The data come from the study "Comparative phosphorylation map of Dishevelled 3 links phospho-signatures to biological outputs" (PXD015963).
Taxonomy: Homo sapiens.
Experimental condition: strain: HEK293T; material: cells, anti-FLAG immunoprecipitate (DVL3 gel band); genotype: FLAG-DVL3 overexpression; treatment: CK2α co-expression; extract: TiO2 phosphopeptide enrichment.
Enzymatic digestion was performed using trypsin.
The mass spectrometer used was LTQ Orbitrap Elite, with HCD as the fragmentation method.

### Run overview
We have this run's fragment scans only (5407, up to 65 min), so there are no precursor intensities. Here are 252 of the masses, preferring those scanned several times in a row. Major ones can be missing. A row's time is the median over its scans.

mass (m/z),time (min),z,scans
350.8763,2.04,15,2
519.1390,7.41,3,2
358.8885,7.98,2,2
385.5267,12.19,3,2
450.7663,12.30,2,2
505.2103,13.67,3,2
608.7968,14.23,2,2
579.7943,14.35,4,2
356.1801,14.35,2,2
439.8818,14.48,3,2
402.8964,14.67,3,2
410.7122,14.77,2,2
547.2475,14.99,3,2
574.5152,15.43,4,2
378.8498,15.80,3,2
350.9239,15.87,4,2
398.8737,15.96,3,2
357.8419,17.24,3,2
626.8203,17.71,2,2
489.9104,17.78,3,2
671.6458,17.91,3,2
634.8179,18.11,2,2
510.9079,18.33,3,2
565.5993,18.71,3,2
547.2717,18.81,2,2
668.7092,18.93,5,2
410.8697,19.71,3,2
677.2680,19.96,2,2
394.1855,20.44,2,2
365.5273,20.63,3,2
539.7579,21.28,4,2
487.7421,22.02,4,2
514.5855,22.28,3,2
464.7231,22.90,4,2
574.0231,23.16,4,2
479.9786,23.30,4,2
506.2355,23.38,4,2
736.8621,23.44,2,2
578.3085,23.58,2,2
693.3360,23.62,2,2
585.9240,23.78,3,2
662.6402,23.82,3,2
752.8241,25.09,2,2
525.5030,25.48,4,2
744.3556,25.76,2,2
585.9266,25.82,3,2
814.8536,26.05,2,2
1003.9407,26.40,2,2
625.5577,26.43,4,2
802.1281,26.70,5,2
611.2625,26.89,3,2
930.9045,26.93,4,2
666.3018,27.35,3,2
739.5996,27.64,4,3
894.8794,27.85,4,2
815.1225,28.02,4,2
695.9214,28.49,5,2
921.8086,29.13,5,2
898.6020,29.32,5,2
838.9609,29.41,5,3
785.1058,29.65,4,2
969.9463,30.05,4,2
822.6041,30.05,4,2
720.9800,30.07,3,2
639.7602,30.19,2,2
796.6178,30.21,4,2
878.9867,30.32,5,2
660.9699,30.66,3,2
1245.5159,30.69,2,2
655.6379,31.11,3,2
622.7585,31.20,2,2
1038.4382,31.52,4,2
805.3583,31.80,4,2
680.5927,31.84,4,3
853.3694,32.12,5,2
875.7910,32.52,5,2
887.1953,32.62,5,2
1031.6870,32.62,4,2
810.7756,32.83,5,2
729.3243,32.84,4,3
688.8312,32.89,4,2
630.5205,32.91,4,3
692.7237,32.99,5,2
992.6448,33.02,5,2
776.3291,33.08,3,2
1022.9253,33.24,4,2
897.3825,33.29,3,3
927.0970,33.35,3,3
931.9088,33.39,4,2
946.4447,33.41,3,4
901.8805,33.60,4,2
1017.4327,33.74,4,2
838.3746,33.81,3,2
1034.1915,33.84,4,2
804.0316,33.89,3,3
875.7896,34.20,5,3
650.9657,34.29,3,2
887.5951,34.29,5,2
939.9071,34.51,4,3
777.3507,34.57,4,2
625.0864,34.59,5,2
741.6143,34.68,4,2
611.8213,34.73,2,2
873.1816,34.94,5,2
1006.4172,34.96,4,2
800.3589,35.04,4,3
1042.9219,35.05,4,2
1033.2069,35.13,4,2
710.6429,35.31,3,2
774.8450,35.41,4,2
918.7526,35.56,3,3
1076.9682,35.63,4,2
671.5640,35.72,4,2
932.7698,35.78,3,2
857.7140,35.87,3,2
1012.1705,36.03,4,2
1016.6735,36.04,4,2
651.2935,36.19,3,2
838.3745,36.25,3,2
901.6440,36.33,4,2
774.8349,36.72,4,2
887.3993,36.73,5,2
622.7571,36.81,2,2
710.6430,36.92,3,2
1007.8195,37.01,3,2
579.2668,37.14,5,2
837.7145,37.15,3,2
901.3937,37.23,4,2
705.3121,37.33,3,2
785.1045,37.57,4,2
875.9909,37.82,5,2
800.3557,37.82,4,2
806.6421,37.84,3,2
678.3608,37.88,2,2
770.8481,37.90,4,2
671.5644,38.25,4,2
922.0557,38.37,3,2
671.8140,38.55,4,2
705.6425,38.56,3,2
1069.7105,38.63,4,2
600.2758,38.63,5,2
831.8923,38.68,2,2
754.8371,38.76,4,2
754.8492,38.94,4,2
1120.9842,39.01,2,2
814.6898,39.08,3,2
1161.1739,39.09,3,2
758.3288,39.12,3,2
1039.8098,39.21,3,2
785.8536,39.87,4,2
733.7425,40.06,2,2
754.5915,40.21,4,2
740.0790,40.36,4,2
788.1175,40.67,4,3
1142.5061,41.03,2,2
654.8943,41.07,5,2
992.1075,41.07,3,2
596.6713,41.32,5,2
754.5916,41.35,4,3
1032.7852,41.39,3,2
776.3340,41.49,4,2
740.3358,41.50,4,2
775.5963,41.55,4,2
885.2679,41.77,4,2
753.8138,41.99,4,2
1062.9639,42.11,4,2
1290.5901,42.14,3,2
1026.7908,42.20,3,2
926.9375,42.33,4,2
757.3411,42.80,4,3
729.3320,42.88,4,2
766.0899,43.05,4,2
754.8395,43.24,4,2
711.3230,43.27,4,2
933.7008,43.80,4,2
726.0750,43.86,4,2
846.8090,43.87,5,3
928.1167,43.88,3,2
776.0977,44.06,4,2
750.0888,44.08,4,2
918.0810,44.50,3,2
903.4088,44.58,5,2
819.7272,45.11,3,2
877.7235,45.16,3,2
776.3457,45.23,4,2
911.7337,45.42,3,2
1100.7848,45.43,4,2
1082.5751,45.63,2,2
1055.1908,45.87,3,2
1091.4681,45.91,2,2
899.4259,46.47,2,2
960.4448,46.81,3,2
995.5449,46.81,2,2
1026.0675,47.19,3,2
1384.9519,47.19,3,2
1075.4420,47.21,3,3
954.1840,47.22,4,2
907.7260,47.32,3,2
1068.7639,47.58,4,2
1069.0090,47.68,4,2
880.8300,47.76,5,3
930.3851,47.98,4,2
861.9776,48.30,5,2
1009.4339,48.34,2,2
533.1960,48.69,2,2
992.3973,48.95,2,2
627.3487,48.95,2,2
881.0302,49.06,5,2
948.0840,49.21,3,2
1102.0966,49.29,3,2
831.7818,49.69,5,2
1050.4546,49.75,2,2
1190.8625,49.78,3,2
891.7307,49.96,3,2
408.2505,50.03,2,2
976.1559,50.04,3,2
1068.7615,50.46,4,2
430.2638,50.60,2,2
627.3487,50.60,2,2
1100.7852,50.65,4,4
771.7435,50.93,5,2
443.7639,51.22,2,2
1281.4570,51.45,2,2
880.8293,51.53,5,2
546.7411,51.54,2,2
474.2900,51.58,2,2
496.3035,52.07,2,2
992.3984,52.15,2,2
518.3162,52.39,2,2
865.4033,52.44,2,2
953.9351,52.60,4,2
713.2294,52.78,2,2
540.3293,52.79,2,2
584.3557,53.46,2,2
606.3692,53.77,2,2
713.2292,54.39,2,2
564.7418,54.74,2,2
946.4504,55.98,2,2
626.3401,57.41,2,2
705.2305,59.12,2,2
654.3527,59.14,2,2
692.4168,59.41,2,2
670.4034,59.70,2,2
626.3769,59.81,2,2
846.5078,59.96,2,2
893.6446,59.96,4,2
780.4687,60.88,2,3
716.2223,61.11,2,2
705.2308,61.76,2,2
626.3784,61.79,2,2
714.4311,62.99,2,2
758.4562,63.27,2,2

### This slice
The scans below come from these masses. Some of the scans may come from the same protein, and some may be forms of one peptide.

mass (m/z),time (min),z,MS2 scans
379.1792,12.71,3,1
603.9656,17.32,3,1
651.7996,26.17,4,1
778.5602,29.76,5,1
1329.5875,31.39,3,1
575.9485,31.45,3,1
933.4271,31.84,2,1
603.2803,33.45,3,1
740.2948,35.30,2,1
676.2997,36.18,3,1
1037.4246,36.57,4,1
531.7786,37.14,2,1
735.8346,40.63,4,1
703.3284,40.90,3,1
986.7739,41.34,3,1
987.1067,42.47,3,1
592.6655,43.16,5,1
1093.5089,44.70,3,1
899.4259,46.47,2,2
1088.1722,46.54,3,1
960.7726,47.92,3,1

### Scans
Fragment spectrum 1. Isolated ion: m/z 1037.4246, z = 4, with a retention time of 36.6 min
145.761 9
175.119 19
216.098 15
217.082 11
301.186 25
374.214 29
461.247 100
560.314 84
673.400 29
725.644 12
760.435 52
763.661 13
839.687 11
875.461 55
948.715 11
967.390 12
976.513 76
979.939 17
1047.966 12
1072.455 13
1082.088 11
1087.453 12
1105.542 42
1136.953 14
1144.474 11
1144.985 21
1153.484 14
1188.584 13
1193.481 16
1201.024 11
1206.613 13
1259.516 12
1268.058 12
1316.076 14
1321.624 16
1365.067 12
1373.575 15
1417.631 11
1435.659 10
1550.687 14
Peak annotations: y1 +R at 175.119, y3 +AQ at 374.214, y4 +S at 461.247, y5 +V at 560.314, y6 +L at 673.400, y7 +S at 760.435, y8 +D at 875.461, y9 +T at 976.513, y10 +E at 1105.542, y11 +T at 1206.613, y12 +D at 1321.624, y13 +N at 1435.659, y14 +D at 1550.687, b3 +TGG at 216.098, y11-H2O at 1188.584, y13-H2O at 1417.631, b11-H3PO4 at 1087.453, b23-H3PO4^2 at 1193.481, int. DT at 217.082
Possible sequences:
- TGGIGDS[+79.9663]RPPS[+79.9663]FHPHAGGGS[+79.9663]QENLDNDTETDSLVSAQR - leaning

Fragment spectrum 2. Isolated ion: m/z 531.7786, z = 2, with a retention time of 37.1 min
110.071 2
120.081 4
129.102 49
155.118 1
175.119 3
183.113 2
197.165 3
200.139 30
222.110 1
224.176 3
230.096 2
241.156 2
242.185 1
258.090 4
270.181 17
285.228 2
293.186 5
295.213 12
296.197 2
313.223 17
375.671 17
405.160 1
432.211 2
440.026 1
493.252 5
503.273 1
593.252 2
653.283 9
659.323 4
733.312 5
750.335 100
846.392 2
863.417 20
Peak annotations: y1 +R at 175.119, y4 +FNG at 493.252, y5 +C[+57.0215] at 653.283, y6 +P at 750.335, y6^2 at 375.671, y7 +L at 863.417, y7^2 at 432.211, b2 +AK at 200.139, b3 +L at 313.223, y6-NH3 at 733.312, y7-NH3 at 846.392, b2-NH3 at 183.113, b3-H2O at 295.213, b3-NH3 at 296.197, a3 at 285.228, int. PC[+57.0215]-CO at 230.096, int. KL at 242.185, int. PC[+57.0215] at 258.090, int. PC[+57.0215]F at 405.160, imm. F at 120.081
Possible sequences:
- AKLPC[+57.0215]FNGR - confident

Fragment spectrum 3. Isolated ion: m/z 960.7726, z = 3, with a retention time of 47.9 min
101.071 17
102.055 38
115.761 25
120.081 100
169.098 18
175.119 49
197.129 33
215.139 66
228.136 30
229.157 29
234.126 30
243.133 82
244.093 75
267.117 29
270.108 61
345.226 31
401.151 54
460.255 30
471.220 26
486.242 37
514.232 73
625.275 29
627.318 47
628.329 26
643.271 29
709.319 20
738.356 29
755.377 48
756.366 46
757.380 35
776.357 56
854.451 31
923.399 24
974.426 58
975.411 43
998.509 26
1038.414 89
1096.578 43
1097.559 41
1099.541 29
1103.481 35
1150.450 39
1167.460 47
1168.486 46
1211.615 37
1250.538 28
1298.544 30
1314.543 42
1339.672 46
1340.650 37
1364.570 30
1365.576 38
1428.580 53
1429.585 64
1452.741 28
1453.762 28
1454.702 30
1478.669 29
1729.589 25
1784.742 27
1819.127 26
Peak annotations: y1 +R at 175.119, y3 +AV at 345.226, y4 +D at 460.255, y7 +SND at 776.357, y8 +M[+15.9949] at 923.399, y9 +N[+0.9840] at 1038.414, y10 +E at 1167.460, y11 +F at 1314.543, y12 +N at 1428.580, y15 +NEI at 1784.742, b2 +IE at 243.133, b6 at 643.271, b7 +L at 756.366, b10 +LQV at 1096.578, b12 +NE at 1339.672, b13 +I at 1452.741, y9-CH4SO at 974.426, y10-NH3 at 1150.450, y11-CH4SO at 1250.538, y12-CH4SO at 1364.570, b6-H2O at 625.275, b7-H2O at 738.356, a2 at 215.139, int. QV at 228.136, int. NE at 244.093, int. PGD at 270.108, int. PGDM at 401.151, int. QVNE at 471.220, int. PGDML at 514.232, int. PGDMLL at 627.318, imm. Q at 101.071, imm. E at 102.055, imm. F at 120.081, y12-CH4SO isotope at 1365.576, y12 isotope at 1429.585
Possible sequences:
- IEPGDMLLQVNEINFEN[+0.9840]M[+15.9949]SNDDAVR - confident

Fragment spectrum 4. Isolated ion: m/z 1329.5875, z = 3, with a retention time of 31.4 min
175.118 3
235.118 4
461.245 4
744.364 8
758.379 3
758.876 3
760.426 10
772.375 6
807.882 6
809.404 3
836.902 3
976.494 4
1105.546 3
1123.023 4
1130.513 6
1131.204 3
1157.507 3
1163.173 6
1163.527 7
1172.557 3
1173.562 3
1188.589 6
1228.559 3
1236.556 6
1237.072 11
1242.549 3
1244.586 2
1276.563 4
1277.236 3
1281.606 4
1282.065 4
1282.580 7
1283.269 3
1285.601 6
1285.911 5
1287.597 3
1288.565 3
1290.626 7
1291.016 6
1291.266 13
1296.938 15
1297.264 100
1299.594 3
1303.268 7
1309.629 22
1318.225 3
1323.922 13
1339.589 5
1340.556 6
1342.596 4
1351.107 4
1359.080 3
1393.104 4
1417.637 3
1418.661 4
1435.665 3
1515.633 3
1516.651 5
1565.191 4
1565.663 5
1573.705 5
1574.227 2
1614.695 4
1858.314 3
Peak annotations: y1 +R at 175.118, y4 +SAQ at 461.245, y7 +SLV at 760.426, y9 +TD at 976.494, y10 +E at 1105.546, y13 +NDT[+79.9663] at 1515.633, y25^2 at 1339.589, y29^2 at 1573.705, b8 at 744.364, b12 at 1172.557, b13 +H at 1309.629, b15^2 +PH at 772.375, b16^2 +A at 807.882, b25^2 at 1236.556, b27^2 +ND at 1351.107, y11-H3PO4 at 1188.589, y13-H3PO4 at 1417.637, y28-NH3^2 at 1516.651, b27-NH3^2 at 1342.596, b31-H3PO4^2 at 1565.191, precursor-H3PO4^3 at 1296.938, precursor-NH3^3 at 1323.922, b12 isotope at 1173.562
Possible sequences:
- TGGIGDSRPPSFHPHAGGGSQENLDNDT[+79.9663]ETDSLVSAQR - fairly confident

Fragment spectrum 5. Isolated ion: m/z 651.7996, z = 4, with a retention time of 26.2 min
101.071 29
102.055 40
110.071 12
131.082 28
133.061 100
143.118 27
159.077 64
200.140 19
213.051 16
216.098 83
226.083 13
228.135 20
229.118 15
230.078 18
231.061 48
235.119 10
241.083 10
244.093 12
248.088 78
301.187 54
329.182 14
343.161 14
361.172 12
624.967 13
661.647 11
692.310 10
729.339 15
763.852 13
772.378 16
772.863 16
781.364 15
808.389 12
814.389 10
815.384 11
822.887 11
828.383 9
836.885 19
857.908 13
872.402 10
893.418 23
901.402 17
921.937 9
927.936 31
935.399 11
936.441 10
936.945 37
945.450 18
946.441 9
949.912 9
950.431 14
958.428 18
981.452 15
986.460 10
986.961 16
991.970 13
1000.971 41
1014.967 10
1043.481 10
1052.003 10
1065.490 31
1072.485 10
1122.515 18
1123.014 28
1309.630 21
Relative to scan 4, this peptide measures about 1382.57 Da lighter. Recurring here: scan 4's b13 and b15^2. Shifted by that mass: that scan's y13 to 133.061 (y1 here).
Peak annotations: y1 +N at 133.061, y2 +D at 248.088, y3 +L at 361.172, b2 +TG at 159.077, b3 +G at 216.098, b4 +I at 329.182, b13 at 1309.630, b15^2 +PH at 772.378, b19^2 at 893.418, b20^2 +S at 936.945, b20^3 at 624.967, b21^2 +Q at 1000.971, b22^2 +E at 1065.490, b23^2 +N at 1122.515, y2-H2O at 230.078, y2-NH3 at 231.061, y3-H2O at 343.161, y20-H2O^2 at 1043.481, b20-H2O^2 at 927.936, b21-H2O^2 at 991.970, a2 at 131.082, a4 at 301.187, int. NL-CO at 200.140, int. EN-H2O at 226.083, int. NL at 228.135, int. LD at 229.118, int. HP at 235.119, int. EN at 244.093, imm. Q at 101.071, imm. E at 102.055, imm. H at 110.071, b23^2 isotope at 1123.014
Possible sequences:
- TGGIGDSRPPSFHPHAGGGSQENLDN - fairly confident

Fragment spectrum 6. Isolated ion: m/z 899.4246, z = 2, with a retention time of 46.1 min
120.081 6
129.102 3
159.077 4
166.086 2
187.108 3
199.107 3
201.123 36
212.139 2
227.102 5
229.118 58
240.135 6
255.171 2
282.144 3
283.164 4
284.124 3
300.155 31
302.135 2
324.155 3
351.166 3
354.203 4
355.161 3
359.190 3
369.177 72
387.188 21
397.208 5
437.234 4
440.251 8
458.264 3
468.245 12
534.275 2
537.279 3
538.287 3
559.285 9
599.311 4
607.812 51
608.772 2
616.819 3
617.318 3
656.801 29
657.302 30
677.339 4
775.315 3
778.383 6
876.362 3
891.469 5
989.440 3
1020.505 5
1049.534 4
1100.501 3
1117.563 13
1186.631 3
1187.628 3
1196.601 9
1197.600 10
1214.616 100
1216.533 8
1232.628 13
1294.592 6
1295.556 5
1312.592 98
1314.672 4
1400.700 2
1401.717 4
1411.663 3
Peak annotations: y1 +F at 166.086, y4 +RQS at 537.279, y6 +AS[+79.9663] at 775.315, y7 +T at 876.362, y8 +L at 989.440, y11 +PPE at 1312.592, y11^2 at 656.801, y12 +V at 1411.663, b2 +DL at 229.118, b3 +A at 300.155, b4 +S at 387.188, y6-H3PO4 at 677.339, y7-H3PO4 at 778.383, y8-H3PO4 at 891.469, y9-H3PO4 at 1020.505, y10-H3PO4 at 1117.563, y10-H3PO4^2 at 559.285, y11-H3PO4 at 1214.616, y11-H2O at 1294.592, y11-NH3 at 1295.556, y11-H3PO4^2 at 607.812, b3-H2O at 282.144, b4-H2O at 369.177, b5-H2O at 468.245, a2 at 201.123, a4 at 359.190, int. AS at 159.077, int. SV at 187.108, int. PE-CO at 199.107, int. PE at 227.102, int. PPE at 324.155, int. PPELT at 538.287, imm. F at 120.081, y11^2 isotope at 657.302
Possible sequences:
- DLASVPPELTAS[+79.9663]RQSF - fairly confident
- DLASVPPELTASRQS[+79.9663]F - doubtful
Same sequence; the site is what is uncertain.

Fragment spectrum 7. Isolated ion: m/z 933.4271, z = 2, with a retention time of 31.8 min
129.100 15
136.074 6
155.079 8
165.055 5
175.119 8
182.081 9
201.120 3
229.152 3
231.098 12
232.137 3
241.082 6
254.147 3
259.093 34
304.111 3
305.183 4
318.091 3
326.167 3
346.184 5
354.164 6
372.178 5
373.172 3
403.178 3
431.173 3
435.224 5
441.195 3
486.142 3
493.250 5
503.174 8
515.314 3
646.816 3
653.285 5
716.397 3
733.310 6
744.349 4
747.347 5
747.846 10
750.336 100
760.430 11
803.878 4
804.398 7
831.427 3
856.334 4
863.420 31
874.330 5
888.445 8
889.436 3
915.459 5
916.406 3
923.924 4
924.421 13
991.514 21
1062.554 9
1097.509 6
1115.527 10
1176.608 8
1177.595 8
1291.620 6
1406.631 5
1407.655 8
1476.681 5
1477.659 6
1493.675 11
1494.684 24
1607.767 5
Peak annotations: y1 +R at 175.119, y2 +G at 232.137, y3 +N at 346.184, y4 +F at 493.250, y5 +C[+57.0215] at 653.285, y6 +P at 750.336, y7 +L at 863.420, y8 +K at 991.514, y9 +A at 1062.554, y10 +N at 1176.608, y11 +D at 1291.620, y12 +D at 1406.631, y13 +S at 1493.675, y13^2 at 747.347, y14^2 +I at 803.878, b2 +EE at 259.093, b3 +I at 372.178, b8 at 874.330, b10 +KL at 1115.527, y6-NH3 at 733.310, y13-NH3 at 1476.681, b2-H2O at 241.082, b3-H2O at 354.164, b4-H2O at 441.195, b8-H2O at 856.334, b10-H2O at 1097.509, a2 at 231.098, precursor-H2O^2 at 923.924, precursor-NH3^2 at 924.421, int. SDD at 318.091, y13^2 isotope at 747.846, y13 isotope at 1494.684
Possible sequences:
- EEISDDNAKLPC[+57.0215]FNGR with an M+1 precursor - confident

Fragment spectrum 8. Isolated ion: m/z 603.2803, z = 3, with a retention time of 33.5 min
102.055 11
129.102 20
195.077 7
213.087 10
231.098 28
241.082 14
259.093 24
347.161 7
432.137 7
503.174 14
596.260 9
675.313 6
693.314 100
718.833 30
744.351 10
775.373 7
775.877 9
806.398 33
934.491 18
Peak annotations: y5 at 596.260, y6 +P at 693.314, y6^2 at 347.161, y7 +L at 806.398, y8 +K at 934.491, y12^2 at 675.313, y13^2 +S at 718.833, y14^2 +I at 775.373, b2 +EE at 259.093, b2-H2O at 241.082, a1 at 102.055, a2 at 231.098, int. SDDN at 432.137, y14^2 isotope at 775.877
Possible sequences:
- EEISDDNAKLPCFNGR - fairly confident

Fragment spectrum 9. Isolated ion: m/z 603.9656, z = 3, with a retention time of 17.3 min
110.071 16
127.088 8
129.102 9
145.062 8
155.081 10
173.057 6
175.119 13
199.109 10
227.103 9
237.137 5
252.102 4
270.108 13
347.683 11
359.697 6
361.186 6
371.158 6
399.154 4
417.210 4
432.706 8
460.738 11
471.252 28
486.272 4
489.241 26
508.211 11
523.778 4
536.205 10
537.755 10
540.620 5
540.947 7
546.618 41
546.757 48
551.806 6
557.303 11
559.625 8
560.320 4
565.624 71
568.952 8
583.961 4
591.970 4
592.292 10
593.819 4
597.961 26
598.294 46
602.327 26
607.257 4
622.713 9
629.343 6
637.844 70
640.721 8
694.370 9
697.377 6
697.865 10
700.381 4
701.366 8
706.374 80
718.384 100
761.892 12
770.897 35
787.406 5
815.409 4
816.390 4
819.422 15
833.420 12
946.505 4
Peak annotations: y1 +R at 175.119, y3 +GE at 361.186, y5 +AK at 560.320, y7 +GT at 718.384, y7^2 at 359.697, y8 +N[+0.9840] at 833.420, y8^2 at 417.210, y9 +L at 946.505, y10^2 +R at 551.806, y11^2 +T at 602.327, y12^2 +A at 637.844, y13^2 +H at 706.374, y14^2 +E at 770.897, y15^2 +P at 819.422, y15^3 at 546.618, y16^3 +G at 565.624, b2 +DG at 173.057, b3 +P at 270.108, b4 +E at 399.154, b5 +H at 536.205, b6 +A at 607.257, b8^2 +TR at 432.706, b9^2 +L at 489.241, b10^2 +N[+0.9840] at 546.757, y7-H2O at 700.381, y7-NH3 at 701.366, y8-H2O at 815.409, y8-NH3 at 816.390, y11-NH3^2 at 593.819, y12-NH3^2 at 629.343, y13-H2O^2 at 697.377, y13-NH3^2 at 697.865, y14-H2O^2 at 761.892, b3-H2O at 252.102, b10-H2O^2 at 537.755, a2 at 145.062, a4 at 371.158, precursor-H2O^3 at 597.961, precursor-NH3^3 at 598.294, int. GP-CO at 127.088, int. GP at 155.081, int. PE-CO at 199.109, int. PE at 227.103, imm. H at 110.071
Possible sequences:
- DGPEHATRLN[+0.9840]GTAKGER - confident

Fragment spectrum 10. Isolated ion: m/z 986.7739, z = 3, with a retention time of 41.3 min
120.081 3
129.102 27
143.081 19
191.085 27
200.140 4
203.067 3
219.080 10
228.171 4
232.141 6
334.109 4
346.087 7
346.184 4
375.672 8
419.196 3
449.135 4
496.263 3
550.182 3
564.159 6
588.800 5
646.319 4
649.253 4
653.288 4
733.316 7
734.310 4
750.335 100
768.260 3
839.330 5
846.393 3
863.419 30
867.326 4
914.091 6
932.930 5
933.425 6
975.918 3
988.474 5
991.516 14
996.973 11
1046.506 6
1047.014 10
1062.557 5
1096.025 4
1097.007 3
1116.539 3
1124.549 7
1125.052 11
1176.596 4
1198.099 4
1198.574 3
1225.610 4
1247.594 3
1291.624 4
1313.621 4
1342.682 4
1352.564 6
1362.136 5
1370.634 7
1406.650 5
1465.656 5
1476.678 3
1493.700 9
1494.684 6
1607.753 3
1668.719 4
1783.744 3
Compared with scan 2, the neutral mass is about 1895.76 Da heavier. Shared peaks include scan 2's y5, y6, y6^2 and y7.
Peak annotations: y2 +GR at 232.141, y3 +N at 346.184, y5 +C[+57.0215]F at 653.288, y6 +P at 750.335, y6^2 at 375.672, y7 +L at 863.419, y8 +K at 991.516, y8^2 at 496.263, y9 +A at 1062.557, y10 +N at 1176.596, y10^2 at 588.800, y11 +D at 1291.624, y11^2 at 646.319, y12 +D at 1406.650, y13 +S at 1493.700, y16^2 +EEI at 932.930, y17^2 +K at 996.973, y18^2 +V at 1046.506, y19^2 +V at 1096.025, y20^2 +G at 1124.549, y21^2 +F at 1198.099, y24^2 +DDD at 1370.634, y24^3 at 914.091, b2 +SM at 219.080, b3 +D at 334.109, b4 +D at 449.135, b5 +D at 564.159, b7 +FG at 768.260, b8 +V at 867.326, b12 at 1352.564, b13 +I at 1465.656, b13^2 at 733.316, y7-NH3 at 846.393, y13-NH3 at 1476.678, y17-NH3^2 at 988.474, y24-NH3^2 at 1362.136, b18-NH3^2 at 975.918, a2 at 191.085, a8 at 839.330, int. AK at 200.140, int. SD at 203.067, int. VK at 228.171, int. DDD at 346.087, int. DFGV at 419.196, imm. F at 120.081, y16^2 isotope at 933.425, y18^2 isotope at 1047.014, y20^2 isotope at 1125.052
Possible sequences:
- SMDDDFGVVKEEISDDNAKLPC[+57.0215]FNGR - confident

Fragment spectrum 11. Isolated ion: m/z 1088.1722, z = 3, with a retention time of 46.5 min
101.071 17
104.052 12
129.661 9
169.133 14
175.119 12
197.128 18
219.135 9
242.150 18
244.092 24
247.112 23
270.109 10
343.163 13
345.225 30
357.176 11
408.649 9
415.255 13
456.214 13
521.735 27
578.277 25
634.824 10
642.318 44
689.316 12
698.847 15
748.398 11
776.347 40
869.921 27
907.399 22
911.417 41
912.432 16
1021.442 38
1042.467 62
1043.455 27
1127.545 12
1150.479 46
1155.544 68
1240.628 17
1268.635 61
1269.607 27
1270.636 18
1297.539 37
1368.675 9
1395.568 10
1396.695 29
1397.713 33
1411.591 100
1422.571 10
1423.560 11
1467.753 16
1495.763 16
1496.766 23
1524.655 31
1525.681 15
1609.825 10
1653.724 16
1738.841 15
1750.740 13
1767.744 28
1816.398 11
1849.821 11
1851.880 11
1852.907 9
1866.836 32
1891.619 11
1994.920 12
Against scan 3, this peptide measures about 382.20 Da heavier. Shared peaks include that scan's y1, y3 and y7.
Peak annotations: y1 +R at 175.119, y3 +AV at 345.225, y6 +NDD at 689.316, y7 +S at 776.347, y8 +M at 907.399, y9 +N at 1021.442, y10 +E at 1150.479, y11 +F at 1297.539, y12 +N at 1411.591, y13 +I at 1524.655, y14 +E at 1653.724, y15 +N at 1767.744, y16 +V at 1866.836, y17 +Q at 1994.920, b3 +ADG at 244.092, b6 +RIE at 642.318, b9 +PGD at 911.417, b9^2 at 456.214, b10 +M at 1042.467, b10^2 at 521.735, b11 +L at 1155.544, b11^2 at 578.277, b12 +L at 1268.635, b12^2 at 634.824, b13 +Q at 1396.695, b13^2 at 698.847, b14 +V at 1495.763, b15 +N at 1609.825, b16 +E at 1738.841, b16^2 at 869.921, y15-NH3 at 1750.740, y16-NH3 at 1849.821, a11 at 1127.545, a12 at 1240.628, a14 at 1467.753, int. LQ at 242.150, int. PGD at 270.109, int. VNE at 343.163, int. NEI at 357.176, imm. Q at 101.071, imm. M at 104.052, b14 isotope at 1496.766
Possible sequences:
- ADGRIEPGDMLLQVNEINFENMSNDDAVR - confident

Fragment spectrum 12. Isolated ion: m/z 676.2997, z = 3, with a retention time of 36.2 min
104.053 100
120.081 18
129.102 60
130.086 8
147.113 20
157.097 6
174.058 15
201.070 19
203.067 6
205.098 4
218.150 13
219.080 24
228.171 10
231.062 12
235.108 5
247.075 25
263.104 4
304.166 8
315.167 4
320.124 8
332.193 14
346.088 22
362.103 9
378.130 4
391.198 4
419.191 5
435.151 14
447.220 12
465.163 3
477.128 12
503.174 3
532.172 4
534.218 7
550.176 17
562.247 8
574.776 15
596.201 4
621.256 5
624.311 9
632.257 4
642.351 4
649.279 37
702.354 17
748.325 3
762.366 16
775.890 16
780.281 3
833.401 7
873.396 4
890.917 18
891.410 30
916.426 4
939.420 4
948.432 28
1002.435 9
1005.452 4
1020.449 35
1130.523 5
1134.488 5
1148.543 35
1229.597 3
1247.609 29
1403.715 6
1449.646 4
Peak annotations: y1 +K at 147.113, y2 +A at 218.150, y3 +N at 332.193, y4 +D at 447.220, y5 +D at 562.247, y6 +S at 649.279, y7 +I at 762.366, y8 +E at 891.410, y9 +E at 1020.449, y10 +K at 1148.543, y10^2 at 574.776, y11 +V at 1247.609, y11^2 at 624.311, y13^2 +GV at 702.354, y14^2 +F at 775.890, y15^2 +D at 833.401, y16^2 +D at 890.917, y17^2 +D at 948.432, b2 +MD at 247.075, b3 +D at 362.103, b4 +D at 477.128, b7 +FGV at 780.281, y1-H2O at 129.102, y1-NH3 at 130.086, y3-NH3 at 315.167, y6-NH3 at 632.257, y8-H2O at 873.396, y9-H2O at 1002.435, y10-H2O at 1130.523, y11-H2O at 1229.597, y17-H2O^2 at 939.420, a2 at 219.080, int. GV at 157.097, int. SD at 203.067, int. FG at 205.098, int. VK at 228.171, int. DD at 231.062, int. DF-CO at 235.108, int. DF at 263.104, int. FGV at 304.166, int. DFG at 320.124, int. DDD at 346.088, int. DDF at 378.130, int. DFGV at 419.191, int. DDFG at 435.151, imm. M at 104.053, imm. F at 120.081
Possible sequences:
- MDDDFGVVKEEISDDNAK - confident

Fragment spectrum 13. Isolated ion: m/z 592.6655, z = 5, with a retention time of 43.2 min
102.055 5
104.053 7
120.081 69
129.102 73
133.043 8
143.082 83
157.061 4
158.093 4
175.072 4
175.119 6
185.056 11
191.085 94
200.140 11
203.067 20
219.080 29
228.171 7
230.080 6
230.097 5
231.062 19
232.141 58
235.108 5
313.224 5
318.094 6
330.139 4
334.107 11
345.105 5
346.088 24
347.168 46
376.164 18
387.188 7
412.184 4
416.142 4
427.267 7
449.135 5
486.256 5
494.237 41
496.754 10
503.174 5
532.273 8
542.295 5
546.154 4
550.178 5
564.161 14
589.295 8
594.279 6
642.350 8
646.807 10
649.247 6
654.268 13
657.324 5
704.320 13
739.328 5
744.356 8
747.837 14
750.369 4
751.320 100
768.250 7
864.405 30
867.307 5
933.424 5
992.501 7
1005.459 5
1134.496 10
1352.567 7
Relative to scan 10, this peptide measures about 0.99 Da heavier. The peaks in common include scan 10's b2, b3, b4, b5, b7, b12 and y2. Shifted by that mass, divided by the ion's charge: that scan's y3 to 347.168, y5 to 654.268, y6 to 751.320, y6^2 to 376.164, y7 to 864.405.
Peak annotations: y1 +R at 175.119, y2 +G at 232.141, y3 +N[+0.9840] at 347.168, y4 +F at 494.237, y5 +C[+57.0215] at 654.268, y6 +P at 751.320, y6^2 at 376.164, y7 +L at 864.405, y8 +K at 992.501, y8^2 at 496.754, y9^2 +A at 532.273, y10^2 +N at 589.295, y11^2 +D at 646.807, y12^2 +D at 704.320, y13^2 +S at 747.837, y16^2 +EEI at 933.424, y20^3 at 750.369, b2 +SM at 219.080, b3 +D at 334.107, b4 +D at 449.135, b5 +D at 564.161, b7 +FG at 768.250, b12 at 1352.567, y1-NH3 at 158.093, y3-NH3 at 330.139, y13-NH3^2 at 739.328, b5-H2O at 546.154, a2 at 191.085, int. SD-CO at 175.072, int. SD-H2O at 185.056, int. AK at 200.140, int. SD at 203.067, int. VK at 228.171, int. DD at 231.062, int. AKL at 313.224, int. SDD at 318.094, int. DDN at 345.105, int. DDD at 346.088, int. KEE at 387.188, int. DDNA at 416.142, int. NAKL at 427.267, int. VKEE at 486.256, imm. E at 102.055, imm. M at 104.053, imm. F at 120.081, imm. C(cam) at 133.043
Possible sequences:
- SMDDDFGVVKEEISDDNAKLPC[+57.0215]FN[+0.9840]GR - confident

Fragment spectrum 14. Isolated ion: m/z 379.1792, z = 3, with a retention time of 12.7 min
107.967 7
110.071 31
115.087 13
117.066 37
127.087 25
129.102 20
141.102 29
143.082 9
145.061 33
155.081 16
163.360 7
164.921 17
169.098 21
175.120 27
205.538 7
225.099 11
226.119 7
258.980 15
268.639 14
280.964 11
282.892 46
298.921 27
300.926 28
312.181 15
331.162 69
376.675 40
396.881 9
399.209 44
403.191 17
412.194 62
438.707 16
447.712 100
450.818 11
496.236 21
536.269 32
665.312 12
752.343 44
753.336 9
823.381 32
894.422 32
Peak annotations: y1 +R at 175.120, y2 +H at 312.181, y3 +S at 399.209, y4 +H at 536.269, y4^2 at 268.639, y5 +E at 665.312, y6 +S at 752.343, y6^2 at 376.675, y7 +A at 823.381, y7^2 at 412.194, y8 +A at 894.422, y8^2 at 447.712, y9^2 +P at 496.236, y9^3 at 331.162, b2 +SG at 145.061, y7-H2O^2 at 403.191, y8-H2O^2 at 438.707, a2 at 117.066, int. AA-CO at 115.087, int. GP-CO at 127.087, int. PA-CO at 141.102, int. AA at 143.082, int. GP at 155.081, int. PA at 169.098, int. HS at 225.099, int. GPA at 226.119, imm. H at 110.071
Possible sequences:
- SGPAASEHSHR - confident

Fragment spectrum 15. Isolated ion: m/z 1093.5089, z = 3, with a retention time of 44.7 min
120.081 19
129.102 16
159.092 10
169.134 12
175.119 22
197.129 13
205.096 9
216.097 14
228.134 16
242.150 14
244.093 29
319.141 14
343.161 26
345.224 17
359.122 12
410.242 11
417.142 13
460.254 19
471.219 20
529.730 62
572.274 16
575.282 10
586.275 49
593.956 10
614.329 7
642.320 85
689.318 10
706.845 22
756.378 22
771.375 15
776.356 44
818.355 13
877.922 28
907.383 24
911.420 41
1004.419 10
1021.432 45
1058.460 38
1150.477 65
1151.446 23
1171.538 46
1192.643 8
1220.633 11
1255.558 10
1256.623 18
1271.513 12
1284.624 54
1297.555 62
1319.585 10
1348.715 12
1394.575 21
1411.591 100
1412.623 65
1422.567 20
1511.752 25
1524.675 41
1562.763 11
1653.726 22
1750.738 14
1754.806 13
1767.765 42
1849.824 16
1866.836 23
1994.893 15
Compared with scan 11, the neutral mass is about 16.01 Da heavier. Shared peaks include scan 11's y10, y11, y12, y13, y14, y15, y16 and y17. Moved by the same mass, divided by the ion's charge: scan 11's b10 to 1058.460, b10^2 to 529.730, b11 to 1171.538, b11^2 to 586.275, b12 to 1284.624.
Peak annotations: y1 +R at 175.119, y3 +AV at 345.224, y4 +D at 460.254, y5 +D at 575.282, y6 +N at 689.318, y7 +S at 776.356, y8 +M at 907.383, y9 +N at 1021.432, y10 +E at 1150.477, y11 +F at 1297.555, y12 +N at 1411.591, y13 +I at 1524.675, y14 +E at 1653.726, y15 +N at 1767.765, y16 +V at 1866.836, y17 +Q at 1994.893, b3 +ADG at 244.093, b6 +RIE at 642.320, b9 +PGD at 911.420, b10 +M[+15.9949] at 1058.460, b10^2 at 529.730, b11 +L at 1171.538, b11^2 at 586.275, b12 +L at 1284.624, b13^2 +Q at 706.845, b14 +V at 1511.752, b14^2 at 756.378, b16^2 +NE at 877.922, y9-NH3 at 1004.419, y12-NH3 at 1394.575, y14-H2O^2 at 818.355, y15-NH3 at 1750.738, y16-NH3 at 1849.824, b12-CH4SO at 1220.633, a3 at 216.097, a6 at 614.329, a12 at 1256.623, int. QV at 228.134, int. LQ at 242.150, int. VNE at 343.161, int. PGDM[+15.9949] at 417.142, int. QVNE at 471.219, imm. F at 120.081
Possible sequences:
- ADGRIEPGDM[+15.9949]LLQVNEINFENMSNDDAVR - confident

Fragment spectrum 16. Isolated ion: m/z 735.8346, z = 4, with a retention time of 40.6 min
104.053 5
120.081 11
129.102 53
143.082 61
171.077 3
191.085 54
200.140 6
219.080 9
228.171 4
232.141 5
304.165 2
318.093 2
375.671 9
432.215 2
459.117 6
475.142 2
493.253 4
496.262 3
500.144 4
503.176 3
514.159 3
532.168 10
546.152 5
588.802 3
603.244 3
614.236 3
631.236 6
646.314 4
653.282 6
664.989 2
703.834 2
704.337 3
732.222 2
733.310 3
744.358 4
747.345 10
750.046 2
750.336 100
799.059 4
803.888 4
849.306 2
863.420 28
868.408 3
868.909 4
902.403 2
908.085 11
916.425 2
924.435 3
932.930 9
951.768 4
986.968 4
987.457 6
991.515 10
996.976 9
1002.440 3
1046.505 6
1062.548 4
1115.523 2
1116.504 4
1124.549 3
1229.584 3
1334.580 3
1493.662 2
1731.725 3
Peak annotations: y2 +GR at 232.141, y4 +FN at 493.253, y5 +C[+57.0215] at 653.282, y6 +P at 750.336, y6^2 at 375.671, y7 +L at 863.420, y7^2 at 432.215, y8 +K at 991.515, y8^2 at 496.262, y9 +A at 1062.548, y10^2 +N at 588.802, y11^2 +D at 646.314, y12^2 +D at 703.834, y13^2 +S at 747.345, y14^2 +I at 803.888, y15^2 +E at 868.408, y16^2 +E at 932.930, y17^2 +K at 996.976, y17^3 at 664.989, y18^2 +V at 1046.505, y20^2 +GV at 1124.549, y20^3 at 750.046, y21^3 +F at 799.059, y24^3 +D[-18.0106]DD at 908.085, y25^3 +M at 951.768, b2 +SM at 219.080, b5 +D[-18.0106]DD at 546.152, b8 +FGV at 849.306, y6-NH3 at 733.310, a2 at 191.085, int. AK at 200.140, int. VK at 228.171, int. FGV at 304.165, int. SDD at 318.093, int. MD[-18.0106]DD at 459.117, imm. M at 104.053, imm. F at 120.081, y12^2 isotope at 704.337, y15^2 isotope at 868.909
Possible sequences:
- SMD[-18.0106]DDFGVVKEEISDDNAKLPC[+57.0215]FNGR - doubtful
- SMDD[-18.0106]DFGVVKEEISDDNAKLPC[+57.0215]FNGR - doubtful
- SMDDD[-18.0106]FGVVKEEISDDNAKLPC[+57.0215]FNGR - doubtful
Same sequence; the site is what is uncertain.

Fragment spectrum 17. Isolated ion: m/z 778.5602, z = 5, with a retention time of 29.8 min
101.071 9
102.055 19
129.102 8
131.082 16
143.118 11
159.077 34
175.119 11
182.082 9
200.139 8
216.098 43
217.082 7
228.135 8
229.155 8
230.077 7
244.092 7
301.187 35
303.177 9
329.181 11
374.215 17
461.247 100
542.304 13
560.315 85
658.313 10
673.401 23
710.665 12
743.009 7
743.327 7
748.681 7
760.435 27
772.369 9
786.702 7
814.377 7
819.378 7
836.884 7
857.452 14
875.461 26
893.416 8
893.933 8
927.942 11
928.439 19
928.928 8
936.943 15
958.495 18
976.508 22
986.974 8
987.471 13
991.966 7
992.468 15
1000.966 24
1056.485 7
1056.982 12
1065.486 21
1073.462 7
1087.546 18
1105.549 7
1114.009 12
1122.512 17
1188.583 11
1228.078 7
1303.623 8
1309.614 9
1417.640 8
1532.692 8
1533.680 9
Peak annotations: y1 +R at 175.119, y2 +Q at 303.177, y3 +A at 374.215, y4 +S at 461.247, y5 +V at 560.315, y6 +L at 673.401, y7 +S at 760.435, y8 +D at 875.461, y9 +T at 976.508, y10 +E[-18.0106] at 1087.546, y11 +T at 1188.583, y12 +D at 1303.623, y13 +N at 1417.640, y14 +D at 1532.692, b2 +TG at 159.077, b3 +G at 216.098, b4 +I at 329.181, b13 at 1309.614, b15^2 +PH at 772.369, b19^2 at 893.416, b20^2 +S at 936.943, b21^2 +Q at 1000.966, b22^2 +E at 1065.486, b22^3 at 710.665, b23^2 +N at 1122.512, b23^3 at 748.681, y5-H2O at 542.304, y8-H2O at 857.452, y9-H2O at 958.495, y15-H2O^2 at 814.377, b20-H2O^2 at 927.942, b20-NH3^2 at 928.439, b21-H2O^2 at 991.966, b21-NH3^2 at 992.468, b22-H2O^2 at 1056.485, b22-NH3^2 at 1056.982, b23-NH3^2 at 1114.009, a2 at 131.082, a4 at 301.187, int. NL-CO at 200.139, int. DT at 217.082, int. NL at 228.135, int. DN at 230.077, int. EN at 244.092, imm. Q at 101.071, imm. E at 102.055
Possible sequences:
- TGGIGDSRPPSFHPHAGGGSQENLDNDTE[-18.0106]TDSLVSAQR - tentative
- TGGIGDSRPPSFHPHAGGGSQENLDNDT[-18.0106]ETDSLVSAQR - doubtful
- TGGIGDSRPPSFHPHAGGGSQENLDND[-18.0106]TETDSLVSAQR - doubtful
Same sequence; the site is what is uncertain.

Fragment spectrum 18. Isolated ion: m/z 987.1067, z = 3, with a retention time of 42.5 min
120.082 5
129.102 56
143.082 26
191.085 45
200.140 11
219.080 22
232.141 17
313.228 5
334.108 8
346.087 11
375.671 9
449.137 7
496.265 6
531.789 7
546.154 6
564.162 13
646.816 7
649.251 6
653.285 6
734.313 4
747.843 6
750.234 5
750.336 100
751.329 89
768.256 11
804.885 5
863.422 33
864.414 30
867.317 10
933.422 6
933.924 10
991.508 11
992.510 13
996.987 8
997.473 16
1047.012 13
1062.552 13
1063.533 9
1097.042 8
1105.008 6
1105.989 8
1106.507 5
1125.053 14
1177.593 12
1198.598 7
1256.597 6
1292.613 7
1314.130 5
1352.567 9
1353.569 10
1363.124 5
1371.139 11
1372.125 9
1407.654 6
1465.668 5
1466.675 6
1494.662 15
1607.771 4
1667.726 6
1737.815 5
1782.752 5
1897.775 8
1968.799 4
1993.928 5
Same neutral mass as scan 13, at another charge. A modification may sit on another residue here, which would move the fragments between the two sites. The peaks in common include scan 13's b4, b5, b7, b12, y2, y11^2, y13^2 and y16^2.
Peak annotations: y2 +GR at 232.141, y5 +C[+57.0215]FN at 653.285, y6 +P at 750.336, y6^2 at 375.671, y7 +L at 863.422, y8 +K at 991.508, y8^2 at 496.265, y9 +A at 1062.552, y9^2 at 531.789, y10 +N[+0.9840] at 1177.593, y11 +D at 1292.613, y11^2 at 646.816, y12 +D at 1407.654, y13 +S at 1494.662, y13^2 at 747.843, y14 +I at 1607.771, y16^2 +EE at 933.422, y17 +K at 1993.928, y17^2 at 997.473, y18^2 +V at 1047.012, y20^2 +GV at 1125.053, y21^2 +F at 1198.598, y24^2 +DDD at 1371.139, b2 +SM at 219.080, b3 +D at 334.108, b4 +D at 449.137, b5 +D at 564.162, b7 +FG at 768.256, b8 +V at 867.317, b12 at 1352.567, b13 +I at 1465.668, b15 +SD at 1667.726, b16 +D at 1782.752, b17 +N[+0.9840] at 1897.775, b18 +A at 1968.799, b5-H2O at 546.154, b7-H2O at 750.234, a2 at 191.085, int. AK at 200.140, int. AKL at 313.228, int. DDD at 346.087, imm. F at 120.082, y16^2 isotope at 933.924, y8 isotope at 992.510, b12 isotope at 1353.569, b13 isotope at 1466.675
Possible sequences:
- SMDDDFGVVKEEISDDN[+0.9840]AKLPC[+57.0215]FNGR - fairly confident

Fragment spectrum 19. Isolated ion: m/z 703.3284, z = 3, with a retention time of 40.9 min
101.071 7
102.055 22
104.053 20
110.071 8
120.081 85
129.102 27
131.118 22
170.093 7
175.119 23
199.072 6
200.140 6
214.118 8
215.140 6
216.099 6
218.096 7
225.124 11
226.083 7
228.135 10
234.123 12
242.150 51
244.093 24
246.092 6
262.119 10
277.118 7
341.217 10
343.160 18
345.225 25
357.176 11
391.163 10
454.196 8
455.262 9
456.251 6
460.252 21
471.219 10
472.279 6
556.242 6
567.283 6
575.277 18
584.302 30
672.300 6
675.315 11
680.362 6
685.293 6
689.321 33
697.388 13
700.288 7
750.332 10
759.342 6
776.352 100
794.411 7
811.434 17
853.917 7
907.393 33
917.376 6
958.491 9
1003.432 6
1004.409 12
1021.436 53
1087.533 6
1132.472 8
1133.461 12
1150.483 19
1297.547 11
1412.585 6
Compared with scan 11, this peptide measures about 1154.53 Da lighter. The peaks in common include scan 11's y1, y3, y6, y7, y8, y9, y10 and y11. Moved by the same mass: that scan's b16 to 584.302 (b5 here).
Peak annotations: y1 +R at 175.119, y3 +AV at 345.225, y4 +D at 460.252, y5 +D at 575.277, y6 +N at 689.321, y7 +S at 776.352, y8 +M at 907.393, y8^2 at 454.196, y9 +N at 1021.436, y10 +E at 1150.483, y11 +F at 1297.547, b2 +LQ at 242.150, b3 +V at 341.217, b4 +N at 455.262, b5 +E at 584.302, b6 +I at 697.388, b7 +N at 811.434, b8 +F at 958.491, b9 +E at 1087.533, y6-NH3 at 672.300, y9-H2O at 1003.432, y9-NH3 at 1004.409, y10-H2O at 1132.472, y10-NH3 at 1133.461, b2-NH3 at 225.124, b5-NH3 at 567.283, b6-NH3 at 680.362, b7-NH3 at 794.411, int. QV-CO at 200.140, int. VN at 214.118, int. NE-CO at 216.099, int. NM-CO at 218.096, int. NE-H2O at 226.083, int. QV at 228.135, int. NF-CO at 234.123, int. NE at 244.093, int. NM at 246.092, int. NF at 262.119, int. FE at 277.118, int. VNE at 343.160, int. NEI at 357.176, int. NFE at 391.163, int. QVNE at 471.219, imm. Q at 101.071, imm. E at 102.055, imm. M at 104.053, imm. F at 120.081
Possible sequences:
- LQVNEINFENMSNDDAVR - confident

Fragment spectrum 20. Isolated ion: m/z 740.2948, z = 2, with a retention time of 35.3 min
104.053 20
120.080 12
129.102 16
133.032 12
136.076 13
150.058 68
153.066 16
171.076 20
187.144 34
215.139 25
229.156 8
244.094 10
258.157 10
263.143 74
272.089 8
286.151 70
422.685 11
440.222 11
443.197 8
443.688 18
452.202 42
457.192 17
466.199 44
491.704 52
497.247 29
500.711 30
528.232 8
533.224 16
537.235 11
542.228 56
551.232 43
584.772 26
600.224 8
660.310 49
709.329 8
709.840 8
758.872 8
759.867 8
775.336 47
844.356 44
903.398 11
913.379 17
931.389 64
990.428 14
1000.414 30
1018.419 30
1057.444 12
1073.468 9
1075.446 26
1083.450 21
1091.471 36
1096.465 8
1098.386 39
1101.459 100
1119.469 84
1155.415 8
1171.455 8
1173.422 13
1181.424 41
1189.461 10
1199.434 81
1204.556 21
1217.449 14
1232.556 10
Peak annotations: y1 +M at 150.058, y2 +L at 263.143, b2 +RE at 286.151, b4 +PG at 440.222, b5 +G at 497.247, b6 +Y at 660.310, b7 +D at 775.336, b11 at 1217.449, y11-H3PO4 at 1096.465, b8-H3PO4 at 844.356, b8-H3PO4^2 at 422.685, b9-H3PO4 at 931.389, b9-H3PO4^2 at 466.199, b10-H3PO4 at 1018.419, b10-H2O at 1098.386, b11-H3PO4 at 1119.469, b11-H2O at 1199.434, b11-H2O^2 at 600.224, b12-H3PO4 at 1232.556, a2 at 258.157, int. TL-CO at 187.144, int. TL at 215.139, imm. M at 104.053, imm. Y at 136.076
Possible sequences:
- REPGGYDS[+79.9663]SSTLM - fairly confident
- REPGGYDSS[+79.9663]STLM - doubtful
Same sequence; the site is what is uncertain.

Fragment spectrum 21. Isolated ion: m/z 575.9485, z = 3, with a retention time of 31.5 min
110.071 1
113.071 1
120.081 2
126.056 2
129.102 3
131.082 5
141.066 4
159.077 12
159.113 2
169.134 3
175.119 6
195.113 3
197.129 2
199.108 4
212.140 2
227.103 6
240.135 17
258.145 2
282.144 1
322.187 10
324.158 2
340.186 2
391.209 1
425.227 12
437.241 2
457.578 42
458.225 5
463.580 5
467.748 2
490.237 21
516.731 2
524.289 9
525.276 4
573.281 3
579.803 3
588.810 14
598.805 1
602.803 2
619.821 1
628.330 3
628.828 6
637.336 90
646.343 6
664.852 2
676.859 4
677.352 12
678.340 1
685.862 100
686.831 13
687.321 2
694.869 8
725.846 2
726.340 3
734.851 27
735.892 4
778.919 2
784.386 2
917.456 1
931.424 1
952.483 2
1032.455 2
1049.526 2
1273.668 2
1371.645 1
Peak annotations: y1 +R at 175.119, y2 +F at 322.187, y7 at 931.424, y8 +T at 1032.455, y8^2 at 516.731, y9^2 +L at 573.281, y11 +PE at 1371.645, y12^2 +P at 734.851, y12^3 at 490.237, y13^2 +V at 784.386, b2 +AS at 159.077, b3 +V at 258.145, y3-H3PO4 at 391.209, y8-H3PO4^2 at 467.748, y9-H3PO4^2 at 524.289, y10-H3PO4^2 at 588.810, y11-H3PO4 at 1273.668, y11-H3PO4^2 at 637.336, y12-H3PO4^2 at 685.862, y12-H2O^2 at 725.846, y12-NH3^2 at 726.340, y14-H3PO4^2 at 778.919, b2-H2O at 141.066, b3-H2O at 240.135, a2 at 131.082, int. VP-CO at 169.134, int. PP at 195.113, int. VP at 197.129, int. PE-CO at 199.108, int. PE at 227.103, int. PPE at 324.158, int. PEL at 340.186, int. PPEL at 437.241, imm. F at 120.081
Possible sequences:
- ASVPPELTASRQS[+79.9663]FR - fairly confident
- ASVPPELTAS[+79.9663]RQSFR - doubtful
Same sequence; the site is what is uncertain.

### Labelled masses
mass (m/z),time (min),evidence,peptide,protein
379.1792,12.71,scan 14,SGPAASEHSHR,DVL3
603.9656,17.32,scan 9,DGPEHATRLN[+0.9840]GTAKGER,DVL3
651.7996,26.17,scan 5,TGGIGDSRPPSFHPHAGGGSQENLDN,DVL3
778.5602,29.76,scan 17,TGGIGDSRPPSFHPHAGGGSQENLDNDTE[-18.0106]TDSLVSAQR (only a guess),"DVL3, if the peptide is right"
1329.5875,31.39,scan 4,TGGIGDSRPPSFHPHAGGGSQENLDNDT[+79.9663]ETDSLVSAQR,DVL3
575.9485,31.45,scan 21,ASVPPELTASRQS[+79.9663]FR (site uncertain),DVL3
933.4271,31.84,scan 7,EEISDDNAKLPC[+57.0215]FNGR with an M+1 precursor,DVL3
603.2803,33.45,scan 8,EEISDDNAKLPCFNGR,DVL3
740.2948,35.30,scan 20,REPGGYDS[+79.9663]SSTLM (site uncertain),DVL3
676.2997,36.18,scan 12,MDDDFGVVKEEISDDNAK,DVL3
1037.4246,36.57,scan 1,TGGIGDS[+79.9663]RPPS[+79.9663]FHPHAGGGS[+79.9663]QENLDNDTETDSLVSAQR (uncertain),"DVL3, if the peptide is right"
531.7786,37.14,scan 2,AKLPC[+57.0215]FNGR,DVL3 (or a close relative)
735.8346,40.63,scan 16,SMD[-18.0106]DDFGVVKEEISDDNAKLPC[+57.0215]FNGR (site uncertain),DVL3
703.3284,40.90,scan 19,LQVNEINFENMSNDDAVR,DVL3
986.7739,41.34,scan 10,SMDDDFGVVKEEISDDNAKLPC[+57.0215]FNGR,DVL3
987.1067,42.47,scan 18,SMDDDFGVVKEEISDDN[+0.9840]AKLPC[+57.0215]FNGR,DVL3
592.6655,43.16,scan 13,SMDDDFGVVKEEISDDNAKLPC[+57.0215]FN[+0.9840]GR,DVL3
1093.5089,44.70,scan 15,ADGRIEPGDM[+15.9949]LLQVNEINFENMSNDDAVR,DVL3
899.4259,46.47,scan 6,DLASVPPELTAS[+79.9663]RQSF (site uncertain),DVL3
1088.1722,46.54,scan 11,ADGRIEPGDMLLQVNEINFENMSNDDAVR,DVL3
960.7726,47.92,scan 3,IEPGDMLLQVNEINFEN[+0.9840]M[+15.9949]SNDDAVR,DVL3

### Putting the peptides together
- Scans 2, 3, 4, 5, 6, 7, 8, 9, 10, 11, 12, 13, 14, 15, 16, 18, 19, 20 and 21: 14 peptides of Segment polarity protein dishevelled homolog DVL-3 (DVL3, Q92997). These scans cover residues 48-73, 106-143, 150-166, 168-180, 289-317, 625-635 and 686-702 of its 716 residues. 1 of the peptides could also come from a close relative. Scans 1 and 17 may belong here too.